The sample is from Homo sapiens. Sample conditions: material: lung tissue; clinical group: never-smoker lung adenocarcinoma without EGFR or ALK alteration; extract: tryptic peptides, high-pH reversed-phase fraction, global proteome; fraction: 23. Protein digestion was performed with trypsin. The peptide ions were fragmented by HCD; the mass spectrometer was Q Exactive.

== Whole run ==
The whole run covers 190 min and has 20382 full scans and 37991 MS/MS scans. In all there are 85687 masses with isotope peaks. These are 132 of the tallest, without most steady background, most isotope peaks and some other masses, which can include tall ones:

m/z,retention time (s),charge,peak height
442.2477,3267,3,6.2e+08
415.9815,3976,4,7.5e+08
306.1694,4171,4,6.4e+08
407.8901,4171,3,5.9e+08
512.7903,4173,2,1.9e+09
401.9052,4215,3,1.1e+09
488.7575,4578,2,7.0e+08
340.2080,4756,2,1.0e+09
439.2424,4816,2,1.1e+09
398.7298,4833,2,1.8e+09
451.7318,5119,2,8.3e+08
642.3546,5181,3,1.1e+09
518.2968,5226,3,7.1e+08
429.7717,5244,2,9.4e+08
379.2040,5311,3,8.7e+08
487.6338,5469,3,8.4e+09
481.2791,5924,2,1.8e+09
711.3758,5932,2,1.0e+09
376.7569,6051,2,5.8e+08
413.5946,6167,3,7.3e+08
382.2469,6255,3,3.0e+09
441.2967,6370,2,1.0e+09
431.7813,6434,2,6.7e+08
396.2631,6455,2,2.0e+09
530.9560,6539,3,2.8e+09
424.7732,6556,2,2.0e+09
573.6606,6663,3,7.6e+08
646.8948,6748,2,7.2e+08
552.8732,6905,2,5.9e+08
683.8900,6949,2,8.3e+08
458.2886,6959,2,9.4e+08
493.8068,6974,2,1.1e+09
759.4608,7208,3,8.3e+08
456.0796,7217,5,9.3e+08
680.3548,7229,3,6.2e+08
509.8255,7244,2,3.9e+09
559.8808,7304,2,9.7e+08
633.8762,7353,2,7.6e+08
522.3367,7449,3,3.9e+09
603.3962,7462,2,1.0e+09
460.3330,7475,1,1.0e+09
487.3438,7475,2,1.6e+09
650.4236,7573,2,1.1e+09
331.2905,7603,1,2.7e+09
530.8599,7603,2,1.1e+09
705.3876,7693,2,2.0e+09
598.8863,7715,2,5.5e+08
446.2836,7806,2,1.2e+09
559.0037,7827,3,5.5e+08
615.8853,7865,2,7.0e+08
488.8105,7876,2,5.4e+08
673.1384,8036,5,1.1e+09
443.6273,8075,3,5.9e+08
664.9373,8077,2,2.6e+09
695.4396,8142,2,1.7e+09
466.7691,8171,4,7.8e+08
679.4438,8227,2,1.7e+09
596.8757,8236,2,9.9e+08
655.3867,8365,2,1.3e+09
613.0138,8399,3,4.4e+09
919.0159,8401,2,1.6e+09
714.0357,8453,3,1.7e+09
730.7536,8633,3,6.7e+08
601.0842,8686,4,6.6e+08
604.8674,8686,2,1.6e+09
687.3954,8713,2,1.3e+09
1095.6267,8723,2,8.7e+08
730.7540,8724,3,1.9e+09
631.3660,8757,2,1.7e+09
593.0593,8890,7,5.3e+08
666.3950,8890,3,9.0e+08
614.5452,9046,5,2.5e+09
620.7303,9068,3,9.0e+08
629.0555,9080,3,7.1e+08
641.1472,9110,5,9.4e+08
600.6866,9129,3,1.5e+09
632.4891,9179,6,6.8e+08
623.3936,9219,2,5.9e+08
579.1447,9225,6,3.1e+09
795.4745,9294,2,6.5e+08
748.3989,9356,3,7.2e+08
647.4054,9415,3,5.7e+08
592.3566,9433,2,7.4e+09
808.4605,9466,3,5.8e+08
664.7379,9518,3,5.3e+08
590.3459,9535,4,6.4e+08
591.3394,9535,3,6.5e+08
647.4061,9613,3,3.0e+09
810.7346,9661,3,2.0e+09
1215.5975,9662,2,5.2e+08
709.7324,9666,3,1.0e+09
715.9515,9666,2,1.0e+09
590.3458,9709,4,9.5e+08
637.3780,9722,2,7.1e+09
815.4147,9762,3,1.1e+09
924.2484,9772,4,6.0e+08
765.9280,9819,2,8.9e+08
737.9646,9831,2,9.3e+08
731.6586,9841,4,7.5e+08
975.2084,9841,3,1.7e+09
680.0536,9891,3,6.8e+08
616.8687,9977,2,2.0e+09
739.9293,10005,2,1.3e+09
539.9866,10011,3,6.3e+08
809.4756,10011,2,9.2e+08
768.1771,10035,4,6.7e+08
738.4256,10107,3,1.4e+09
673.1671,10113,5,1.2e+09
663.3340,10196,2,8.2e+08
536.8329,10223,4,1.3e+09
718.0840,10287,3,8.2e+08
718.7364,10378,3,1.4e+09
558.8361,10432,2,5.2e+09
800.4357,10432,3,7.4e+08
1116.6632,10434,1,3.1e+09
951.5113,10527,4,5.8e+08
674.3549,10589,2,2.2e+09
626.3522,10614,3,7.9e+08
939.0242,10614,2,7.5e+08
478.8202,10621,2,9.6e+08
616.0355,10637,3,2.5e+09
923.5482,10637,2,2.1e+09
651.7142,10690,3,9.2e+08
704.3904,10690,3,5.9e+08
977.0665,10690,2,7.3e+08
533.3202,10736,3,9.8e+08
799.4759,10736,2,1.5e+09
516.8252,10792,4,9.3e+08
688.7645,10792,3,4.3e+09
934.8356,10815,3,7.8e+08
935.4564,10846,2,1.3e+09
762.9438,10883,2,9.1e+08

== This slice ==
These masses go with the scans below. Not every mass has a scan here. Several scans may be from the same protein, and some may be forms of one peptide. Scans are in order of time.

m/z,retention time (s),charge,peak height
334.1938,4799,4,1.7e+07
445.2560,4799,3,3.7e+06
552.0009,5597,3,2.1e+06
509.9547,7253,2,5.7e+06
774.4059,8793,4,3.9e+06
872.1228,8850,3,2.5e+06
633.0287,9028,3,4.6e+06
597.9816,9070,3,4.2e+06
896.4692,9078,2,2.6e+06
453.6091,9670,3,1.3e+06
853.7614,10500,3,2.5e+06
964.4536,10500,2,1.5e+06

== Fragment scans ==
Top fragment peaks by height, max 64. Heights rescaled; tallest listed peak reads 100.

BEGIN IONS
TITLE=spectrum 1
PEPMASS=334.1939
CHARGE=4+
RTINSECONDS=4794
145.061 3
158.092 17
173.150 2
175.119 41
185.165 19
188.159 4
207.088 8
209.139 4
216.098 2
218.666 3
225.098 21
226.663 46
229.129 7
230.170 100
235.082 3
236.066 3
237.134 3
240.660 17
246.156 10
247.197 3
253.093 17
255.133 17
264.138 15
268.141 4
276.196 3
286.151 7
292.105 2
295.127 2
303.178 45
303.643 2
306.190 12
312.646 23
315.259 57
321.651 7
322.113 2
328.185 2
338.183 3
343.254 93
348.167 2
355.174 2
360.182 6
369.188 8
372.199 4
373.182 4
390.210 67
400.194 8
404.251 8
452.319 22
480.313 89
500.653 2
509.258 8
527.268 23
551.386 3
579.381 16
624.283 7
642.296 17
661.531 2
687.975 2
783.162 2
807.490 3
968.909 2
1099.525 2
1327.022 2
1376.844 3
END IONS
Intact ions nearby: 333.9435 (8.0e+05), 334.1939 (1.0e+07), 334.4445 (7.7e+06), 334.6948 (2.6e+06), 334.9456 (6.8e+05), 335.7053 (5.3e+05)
Sequence: (tmt)-IHVIDHSGAR
Confidence in the match: confident
Competing matches: none
Source protein: Tubulin-folding cofactor B (TBCB, Q99426)
Fragment annotation: 145.061 [int(SG)] | 158.092 [y1-17] | 175.119 [y1] | 207.088 [int(HS-18)] | 209.139 [int(HV-28)] | 216.098 [int(SGA)] | 225.098 [int(HS)] | 229.129 [y2-17] | 230.170 [cleaved tag] | 237.134 [int(HV)] | 240.660 [b2(2+)] | 246.156 [y2] | 253.093 [int(DH)] | 255.133 [y5-18(2+)] | 264.138 [y5(2+)] | 286.151 [y3-17] | 303.178 [y3] | 312.646 [y6-18(2+)] | 315.259 [a1] | 321.651 [y6(2+)] | 328.185 [int(VID)] | 343.254 [b1] | 369.188 [y7-18(2+)] | 372.199 [y4-18] | 373.182 [y4-17] | 390.210 [y4] | 404.251 [b5(2+)] | 452.319 [a2] | 480.313 [b2] | 509.258 [y5-18] | 527.268 [y5] | 551.386 [a3] | 579.381 [b3] | 624.283 [y6-18] | 642.296 [y6] | 807.490 [b5]

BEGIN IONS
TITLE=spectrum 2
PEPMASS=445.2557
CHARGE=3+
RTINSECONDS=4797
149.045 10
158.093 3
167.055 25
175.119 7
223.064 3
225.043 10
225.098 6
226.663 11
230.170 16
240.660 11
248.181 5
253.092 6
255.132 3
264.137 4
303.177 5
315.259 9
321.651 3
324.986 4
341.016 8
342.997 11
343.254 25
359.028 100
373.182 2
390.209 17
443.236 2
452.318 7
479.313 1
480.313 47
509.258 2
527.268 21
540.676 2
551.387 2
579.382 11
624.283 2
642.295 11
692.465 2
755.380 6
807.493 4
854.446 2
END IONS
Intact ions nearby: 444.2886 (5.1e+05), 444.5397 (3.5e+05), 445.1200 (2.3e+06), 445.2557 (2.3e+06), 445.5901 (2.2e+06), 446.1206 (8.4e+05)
The same neutral mass as scan 1, at another charge and at about the same time. The peaks in common include that scan's b5, y1, y3, y4, y5, y5(2+), y6 and y6(2+).
Sequence: (tmt)-IHVIDHSGAR
Confidence in the match: confident
Competing matches: none
Source protein: Tubulin-folding cofactor B (TBCB, Q99426)
Fragment annotation: 158.093 [y1-17] | 175.119 [y1] | 225.098 [int(HS)] | 230.170 [cleaved tag] | 240.660 [b2(2+)] | 253.092 [int(DH)] | 255.132 [y5-18(2+)] | 264.137 [y5(2+)] | 303.177 [y3] | 315.259 [a1] | 321.651 [y6(2+)] | 343.254 [b1] | 373.182 [y4-17] | 390.209 [y4] | 452.318 [a2] | 480.313 [b2] | 509.258 [y5-18] | 527.268 [y5] | 551.387 [a3] | 579.382 [b3] | 624.283 [y6-18] | 642.295 [y6] | 692.465 [b4] | 755.380 [y7] | 807.493 [b5] | 854.446 [y8]

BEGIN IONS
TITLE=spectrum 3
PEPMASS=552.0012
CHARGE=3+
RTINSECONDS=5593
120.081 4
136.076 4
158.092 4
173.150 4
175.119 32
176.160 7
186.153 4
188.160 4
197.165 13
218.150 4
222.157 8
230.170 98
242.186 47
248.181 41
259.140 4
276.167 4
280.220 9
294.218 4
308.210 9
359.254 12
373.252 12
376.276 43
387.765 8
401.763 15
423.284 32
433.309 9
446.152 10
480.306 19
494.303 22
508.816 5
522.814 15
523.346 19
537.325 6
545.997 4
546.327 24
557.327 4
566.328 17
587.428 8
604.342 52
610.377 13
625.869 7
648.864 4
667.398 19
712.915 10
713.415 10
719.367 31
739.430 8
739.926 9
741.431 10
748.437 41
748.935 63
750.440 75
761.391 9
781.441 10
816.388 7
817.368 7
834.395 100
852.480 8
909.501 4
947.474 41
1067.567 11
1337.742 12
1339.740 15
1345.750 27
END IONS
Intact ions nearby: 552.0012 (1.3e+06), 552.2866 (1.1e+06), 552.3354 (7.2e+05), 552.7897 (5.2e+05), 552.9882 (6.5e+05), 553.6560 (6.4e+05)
Sequence: (tmt)-K(tmt)GTGANGSFK(tmt)
Confidence in the match: confident
Competing matches: none
Source protein: Histone H1.10 (H1-10, Q92522)
Fragment annotation: 120.081 [imm. F] | 230.170 [cleaved tag] | 294.218 [b1(2+)] | 373.252 [b3(2+)] | 376.276 [y1] | 401.763 [b4(2+)] | 494.303 [b6(2+)] | 522.814 [b7(2+)] | 523.346 [y2] | 545.997 [precursor-18(3+)] | 546.327 [precursor-17(3+)] | 557.327 [b8-18(2+)] | 566.328 [b8(2+)] | 587.428 [b1] | 610.377 [y3] | 667.398 [y4] | 781.441 [y5] | 852.480 [y6] | 909.501 [y7] | 1067.567 [y9]

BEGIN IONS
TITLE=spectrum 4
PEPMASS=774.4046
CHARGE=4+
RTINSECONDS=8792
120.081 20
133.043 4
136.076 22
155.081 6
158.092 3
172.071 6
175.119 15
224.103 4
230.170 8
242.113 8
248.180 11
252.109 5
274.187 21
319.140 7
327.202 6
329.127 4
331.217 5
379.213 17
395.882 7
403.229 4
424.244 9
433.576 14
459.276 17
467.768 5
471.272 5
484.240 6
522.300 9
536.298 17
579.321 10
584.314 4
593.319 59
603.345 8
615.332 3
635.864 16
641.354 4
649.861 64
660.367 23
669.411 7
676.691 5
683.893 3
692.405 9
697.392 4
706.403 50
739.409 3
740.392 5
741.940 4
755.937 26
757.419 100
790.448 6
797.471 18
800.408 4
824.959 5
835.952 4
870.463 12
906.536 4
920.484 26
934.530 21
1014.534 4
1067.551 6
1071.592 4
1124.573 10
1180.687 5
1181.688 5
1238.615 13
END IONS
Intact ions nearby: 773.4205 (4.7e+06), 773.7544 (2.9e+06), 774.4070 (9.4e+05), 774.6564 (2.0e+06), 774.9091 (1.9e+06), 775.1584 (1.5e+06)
Sequence: (tmt)-TQPLQHHNLLVC(cam)SVNGFYPGSIEVR
Confidence in the match: confident
Competing matches: none
Source protein: HLA class II histocompatibility antigen, DR beta 4 chain (HLA-DRB4, P13762)
Fragment annotation: 120.081 [imm. F] | 133.043 [imm. C(cam)] | 136.076 [imm. Y] | 155.081 [int(PG)] | 158.092 [y1-17] | 172.071 [int(NG)] | 175.119 [y1] | 224.103 [int(PGS-18)] | 230.170 [cleaved tag] | 242.113 [int(PGS)] | 252.109 [int(HN)] | 274.187 [y2] | 319.140 [int(NGF)] | 331.217 [b1] | 379.213 [y7(2+)] | 395.882 [b8(3+)] | 403.229 [y3] | 433.576 [b9(3+)] | 459.276 [b2] | 467.768 [b6(2+)] | 471.272 [b10(3+)] | 484.240 [int(PGSIE)] | 536.298 [b7(2+)] | 584.314 [b8-18(2+)] | 593.319 [b8(2+)] | 603.345 [y5] | 641.354 [b9-17(2+)] | 649.861 [b9(2+)] | 660.367 [y6] | 669.411 [b4] | 676.691 [b16(3+)] | 697.392 [b10-18(2+)] | 706.403 [b10(2+)] | 739.409 [y7-18] | 740.392 [y7-17] | 755.937 [b11(2+)] | 757.419 [y7] | 797.471 [b5] | 835.952 [b12(2+)] | 870.463 [b13-18(2+)] | 906.536 [a6] | 920.484 [y8] | 934.530 [b6] | 1014.534 [b16(2+)] | 1067.551 [y9] | 1071.592 [b7] | 1124.573 [y10] | 1238.615 [y11]

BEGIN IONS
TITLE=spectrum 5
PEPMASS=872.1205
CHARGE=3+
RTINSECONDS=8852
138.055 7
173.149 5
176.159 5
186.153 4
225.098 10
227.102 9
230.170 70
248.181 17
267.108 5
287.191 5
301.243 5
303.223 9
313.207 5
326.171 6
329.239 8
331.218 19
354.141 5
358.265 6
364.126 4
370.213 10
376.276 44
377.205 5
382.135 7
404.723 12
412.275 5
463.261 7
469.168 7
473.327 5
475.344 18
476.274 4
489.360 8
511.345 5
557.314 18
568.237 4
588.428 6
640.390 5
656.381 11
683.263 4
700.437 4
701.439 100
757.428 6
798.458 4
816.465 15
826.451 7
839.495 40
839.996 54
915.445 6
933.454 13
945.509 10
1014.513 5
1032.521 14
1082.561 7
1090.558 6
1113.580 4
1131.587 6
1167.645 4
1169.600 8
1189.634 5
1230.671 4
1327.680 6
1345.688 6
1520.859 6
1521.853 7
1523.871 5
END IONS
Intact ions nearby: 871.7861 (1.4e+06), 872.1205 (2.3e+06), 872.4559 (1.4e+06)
Sequence: none found

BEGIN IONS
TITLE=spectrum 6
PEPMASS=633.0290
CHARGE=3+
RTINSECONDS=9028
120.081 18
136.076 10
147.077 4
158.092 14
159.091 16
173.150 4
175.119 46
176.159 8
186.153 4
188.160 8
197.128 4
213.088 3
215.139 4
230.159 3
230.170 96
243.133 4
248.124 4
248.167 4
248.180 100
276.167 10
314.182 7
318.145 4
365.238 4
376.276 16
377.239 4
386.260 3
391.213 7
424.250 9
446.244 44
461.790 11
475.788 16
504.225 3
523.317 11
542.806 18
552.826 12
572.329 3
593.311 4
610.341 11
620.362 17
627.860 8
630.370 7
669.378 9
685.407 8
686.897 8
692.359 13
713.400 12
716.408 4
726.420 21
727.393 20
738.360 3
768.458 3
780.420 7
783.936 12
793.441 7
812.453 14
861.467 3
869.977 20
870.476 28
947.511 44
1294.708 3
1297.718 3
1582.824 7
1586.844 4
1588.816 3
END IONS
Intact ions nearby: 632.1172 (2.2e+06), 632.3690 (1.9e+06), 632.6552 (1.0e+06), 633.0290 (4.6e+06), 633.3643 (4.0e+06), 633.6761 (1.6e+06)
Sequence: (tmt)-TDFK(tmt)PGYWIGVR
Confidence in the match: confident
Competing matches: none
Source protein: Tubulin-folding cofactor B (TBCB, Q99426)
Fragment annotation: 120.081 [imm. F] | 136.076 [imm. Y] | 158.092 [y1-17] | 159.091 [imm. W] | 175.119 [y1] | 230.170 [cleaved tag] | 314.182 [y3-17] | 318.145 [int(PGY)] | 446.244 [b2] | 475.788 [b4(2+)] | 504.225 [int(PGYW)] | 552.826 [b6(2+)] | 593.311 [b3] | 620.362 [int(DFK(tmt))] | 630.370 [y5] | 726.420 [y10(2+)] | 727.393 [b8(2+)] | 783.936 [b9(2+)] | 793.441 [y6] | 812.453 [b10(2+)] | 947.511 [y8]

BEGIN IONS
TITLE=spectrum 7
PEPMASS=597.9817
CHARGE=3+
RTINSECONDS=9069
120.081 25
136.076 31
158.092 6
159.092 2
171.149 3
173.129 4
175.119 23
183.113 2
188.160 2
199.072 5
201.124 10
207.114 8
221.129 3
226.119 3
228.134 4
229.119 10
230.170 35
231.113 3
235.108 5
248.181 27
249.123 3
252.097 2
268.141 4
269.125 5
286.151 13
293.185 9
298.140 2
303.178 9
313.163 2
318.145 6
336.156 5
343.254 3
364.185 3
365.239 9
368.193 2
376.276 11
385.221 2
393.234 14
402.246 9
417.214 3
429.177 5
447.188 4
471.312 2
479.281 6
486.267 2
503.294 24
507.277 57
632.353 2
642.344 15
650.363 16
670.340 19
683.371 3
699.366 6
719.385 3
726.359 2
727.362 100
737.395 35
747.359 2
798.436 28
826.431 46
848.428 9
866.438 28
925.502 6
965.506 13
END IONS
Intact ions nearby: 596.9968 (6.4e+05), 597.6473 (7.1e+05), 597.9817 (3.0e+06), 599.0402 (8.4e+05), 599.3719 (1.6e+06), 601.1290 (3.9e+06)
Sequence: (tmt)-YNYGVVESFTVQR as its M+1 isotope
Confidence in the match: confident
Competing matches: none
Source protein: HLA class II histocompatibility antigen, DR beta 4 chain (HLA-DRB4, P13762)
Fragment annotation: 120.081 [imm. F] | 136.076 [imm. Y] | 158.092 [y1-17] | 173.129 [int(TV-28)] | 175.119 [y1] | 183.113 [int(TV-18)] | 201.124 [int(TV)] | 207.114 [int(SF-28)] | 221.129 [int(FT-28)] | 228.134 [int(VQ)] | 229.119 [int(VE)] | 230.170 [cleaved tag] | 231.113 [int(FT-18)] | 235.108 [int(SF)] | 249.123 [int(FT)] | 286.151 [y2-17] | 303.178 [y2] | 318.145 [int(SFT-18)] | 336.156 [int(SFT)] | 365.239 [a1] | 385.221 [y3-17] | 393.234 [b1] | 402.246 [y3] | 479.281 [a2] | 486.267 [y4-17] | 503.294 [y4] | 507.277 [b2] | 632.353 [y5-18] | 642.344 [a3] | 650.363 [y5] | 670.340 [b3] | 699.366 [a4] | 719.385 [y6-18] | 727.362 [b4] | 737.395 [y6] | 798.436 [a5] | 826.431 [b5] | 848.428 [y7-18] | 866.438 [y7] | 925.502 [b6] | 965.506 [y8]

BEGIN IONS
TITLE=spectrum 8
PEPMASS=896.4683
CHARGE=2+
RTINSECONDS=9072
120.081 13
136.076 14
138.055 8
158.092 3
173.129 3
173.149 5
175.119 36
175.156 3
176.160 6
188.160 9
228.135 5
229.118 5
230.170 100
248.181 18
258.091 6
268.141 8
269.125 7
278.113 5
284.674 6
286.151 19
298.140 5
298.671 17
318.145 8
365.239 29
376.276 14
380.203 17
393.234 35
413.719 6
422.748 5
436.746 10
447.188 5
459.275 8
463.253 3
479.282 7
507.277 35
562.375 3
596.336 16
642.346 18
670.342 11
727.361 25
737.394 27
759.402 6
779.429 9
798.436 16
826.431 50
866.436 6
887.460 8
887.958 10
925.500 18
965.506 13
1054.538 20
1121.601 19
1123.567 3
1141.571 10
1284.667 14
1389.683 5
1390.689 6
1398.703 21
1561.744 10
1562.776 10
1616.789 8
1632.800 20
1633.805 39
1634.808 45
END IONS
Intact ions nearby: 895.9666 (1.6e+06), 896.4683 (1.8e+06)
Sequence: (tmt)-YNYGVVESFTVQR as its M+1 isotope
Confidence in the match: confident
Competing matches: none
Source protein: HLA class II histocompatibility antigen, DR beta 4 chain (HLA-DRB4, P13762)
Fragment annotation: 120.081 [imm. F] | 136.076 [imm. Y] | 158.092 [y1-17] | 175.119 [y1] | 228.135 [int(VQ)] | 229.118 [int(VE)] | 230.170 [cleaved tag] | 278.113 [int(NY)] | 286.151 [y2-17] | 365.239 [a1] | 393.234 [b1] | 479.282 [a2] | 507.277 [b2] | 642.346 [a3] | 670.342 [b3] | 727.361 [b4] | 737.394 [y6] | 798.436 [a5] | 826.431 [b5] | 866.436 [y7] | 887.460 [precursor-17(2+)] | 887.958 [precursor-17(2+) 13C] | 925.500 [b6] | 965.506 [y8] | 1054.538 [b7] | 1121.601 [y10] | 1123.567 [b8-18] | 1141.571 [b8] | 1284.667 [y11] | 1389.683 [b10] | 1390.689 [b10 13C] | 1398.703 [y12]

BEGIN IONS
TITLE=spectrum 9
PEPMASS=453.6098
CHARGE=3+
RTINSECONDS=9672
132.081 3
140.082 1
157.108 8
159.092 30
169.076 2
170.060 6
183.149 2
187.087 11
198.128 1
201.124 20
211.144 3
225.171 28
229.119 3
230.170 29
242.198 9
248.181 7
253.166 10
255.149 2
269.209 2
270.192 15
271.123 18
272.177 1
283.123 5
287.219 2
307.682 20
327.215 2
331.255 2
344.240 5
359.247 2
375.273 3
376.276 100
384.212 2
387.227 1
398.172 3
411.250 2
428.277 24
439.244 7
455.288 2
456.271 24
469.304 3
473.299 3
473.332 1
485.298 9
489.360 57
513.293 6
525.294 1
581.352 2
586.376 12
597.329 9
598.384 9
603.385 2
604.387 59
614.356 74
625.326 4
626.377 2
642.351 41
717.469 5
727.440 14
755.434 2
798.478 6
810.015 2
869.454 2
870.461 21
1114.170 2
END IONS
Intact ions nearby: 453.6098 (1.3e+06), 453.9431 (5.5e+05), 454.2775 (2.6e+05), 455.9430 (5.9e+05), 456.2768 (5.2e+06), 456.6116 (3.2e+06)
Sequence: RLWWLDLK(tmt)
Confidence in the match: confident
Competing matches: none
Source protein: Hemopexin (HPX, P02790)
Fragment annotation: 159.092 [imm. W] | 201.124 [int(LD-28)] | 229.119 [int(LD)] | 230.170 [cleaved tag] | 242.198 [a2] | 253.166 [b2-17] | 270.192 [b2] | 359.247 [y1-17] | 376.276 [y1] | 428.277 [a3] | 439.244 [b3-17] | 456.271 [b3] | 489.360 [y2] | 586.376 [y3-18] | 604.387 [y3] | 614.356 [a4] | 625.326 [b4-17] | 642.351 [b4] | 717.469 [y4] | 727.440 [a5] | 755.434 [b5] | 870.461 [b6]

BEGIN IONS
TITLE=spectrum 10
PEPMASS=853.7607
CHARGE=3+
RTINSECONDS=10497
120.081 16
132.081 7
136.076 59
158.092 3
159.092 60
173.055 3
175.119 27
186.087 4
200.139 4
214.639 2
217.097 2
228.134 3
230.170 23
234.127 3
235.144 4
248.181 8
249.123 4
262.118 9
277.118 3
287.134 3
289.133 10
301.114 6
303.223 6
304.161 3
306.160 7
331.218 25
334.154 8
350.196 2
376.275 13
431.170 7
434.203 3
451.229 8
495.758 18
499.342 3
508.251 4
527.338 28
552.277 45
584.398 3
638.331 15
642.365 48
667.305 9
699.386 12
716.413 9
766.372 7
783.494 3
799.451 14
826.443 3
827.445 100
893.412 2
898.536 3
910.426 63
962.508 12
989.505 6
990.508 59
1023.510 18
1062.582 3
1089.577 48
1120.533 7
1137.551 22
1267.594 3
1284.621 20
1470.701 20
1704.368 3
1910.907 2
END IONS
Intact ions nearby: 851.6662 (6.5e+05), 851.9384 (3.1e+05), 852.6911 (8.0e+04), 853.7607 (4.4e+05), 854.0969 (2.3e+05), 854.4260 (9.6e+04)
Sequence: (tmt)-TPVDGQYVWFNIGSVDTFER
Confidence in the match: confident
Competing matches: none
Source protein: Mitochondrial inner membrane m-AAA protease component AFG3L2 (AFG3L2, Q9Y4W6)
Fragment annotation: 120.081 [imm. F] | 136.076 [imm. Y] | 158.092 [y1-17] | 159.092 [imm. W] | 173.055 [int(DG)] | 175.119 [y1] | 186.087 [int(GQ)] | 200.139 [int(NI-28)] | 228.134 [int(NI)] | 230.170 [cleaved tag] | 249.123 [int(TF)] | 262.118 [int(FN)] | 277.118 [int(FE)] | 287.134 [y2-17] | 301.114 [int(DGQ)] | 303.223 [a1] | 304.161 [y2] | 331.218 [b1] | 334.154 [y5(2+)] | 434.203 [y3-17] | 451.229 [y3] | 499.342 [a3] | 527.338 [b3] | 552.277 [y4] | 642.365 [b4] | 667.305 [y5] | 699.386 [b5] | 766.372 [y6] | 799.451 [a6] | 827.445 [b6] | 910.426 [y8] | 962.508 [a7] | 990.508 [b7] | 1023.510 [y9] | 1089.577 [b8] | 1120.533 [y10-17] | 1137.551 [y10] | 1267.594 [y11-17] | 1284.621 [y11] | 1470.701 [y12]

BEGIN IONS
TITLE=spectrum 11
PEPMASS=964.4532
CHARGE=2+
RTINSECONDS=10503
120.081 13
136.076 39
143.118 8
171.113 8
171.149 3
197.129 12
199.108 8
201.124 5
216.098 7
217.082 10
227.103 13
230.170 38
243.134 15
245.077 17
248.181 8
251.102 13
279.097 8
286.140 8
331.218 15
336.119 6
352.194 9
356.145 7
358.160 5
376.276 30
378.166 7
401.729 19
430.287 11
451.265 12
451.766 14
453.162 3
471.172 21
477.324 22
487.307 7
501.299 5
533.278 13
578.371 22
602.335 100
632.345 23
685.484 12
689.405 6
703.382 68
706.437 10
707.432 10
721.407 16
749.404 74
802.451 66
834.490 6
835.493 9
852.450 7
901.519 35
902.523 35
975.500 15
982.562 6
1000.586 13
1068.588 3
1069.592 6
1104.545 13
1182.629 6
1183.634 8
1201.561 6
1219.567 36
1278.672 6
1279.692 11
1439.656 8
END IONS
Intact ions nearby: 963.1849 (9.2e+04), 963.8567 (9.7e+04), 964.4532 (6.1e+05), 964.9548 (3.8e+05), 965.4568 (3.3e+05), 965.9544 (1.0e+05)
Sequence: (tmt)-TVGDFPEEDYGLDEI
Confidence in the match: confident
Competing matches: none
Source protein: Tubulin-folding cofactor B (TBCB, Q99426)
Fragment annotation: 120.081 [imm. F] | 136.076 [imm. Y] | 230.170 [cleaved tag] | 243.134 [y2-18] | 286.140 [int(GLD)] | 331.218 [b1] | 336.119 [int(DYG)] | 356.145 [int(PEE)] | 358.160 [y3-18] | 430.287 [b2] | 471.172 [int(PEED)] | 487.307 [b3] | 602.335 [b4] | 721.407 [a5] | 749.404 [b5] | 975.500 [b7] | 1104.545 [b8] | 1201.561 [b9-18] | 1219.567 [b9] | 1439.656 [b11]

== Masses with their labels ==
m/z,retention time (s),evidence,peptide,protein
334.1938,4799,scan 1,(tmt)-IHVIDHSGAR,TBCB
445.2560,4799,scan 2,(tmt)-IHVIDHSGAR,TBCB
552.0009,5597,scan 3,(tmt)-K(tmt)GTGANGSFK(tmt),H1-10
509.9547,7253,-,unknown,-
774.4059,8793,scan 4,(tmt)-TQPLQHHNLLVC(cam)SVNGFYPGSIEVR,HLA-DRB4
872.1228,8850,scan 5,unknown,-
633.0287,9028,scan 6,(tmt)-TDFK(tmt)PGYWIGVR,TBCB
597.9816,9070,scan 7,(tmt)-YNYGVVESFTVQR as its M+1 isotope,HLA-DRB4
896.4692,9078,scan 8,(tmt)-YNYGVVESFTVQR as its M+1 isotope,HLA-DRB4
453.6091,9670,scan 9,RLWWLDLK(tmt),HPX
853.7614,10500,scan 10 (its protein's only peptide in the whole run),(tmt)-TPVDGQYVWFNIGSVDTFER,AFG3L2 (rests on one peptide)
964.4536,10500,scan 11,(tmt)-TVGDFPEEDYGLDEI,TBCB

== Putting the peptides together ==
- Scans 1, 2, 6 and 11: 3 peptides of Tubulin-folding cofactor B (TBCB, Q99426). These scans cover residues 85-94, 185-196 and 230-244 of its 244 residues.
- Scans 4, 7 and 8: 2 peptides of HLA class II histocompatibility antigen, DR beta 4 chain (HLA-DRB4, P13762). These scans cover residues 110-122 and 135-159 of its 266 residues.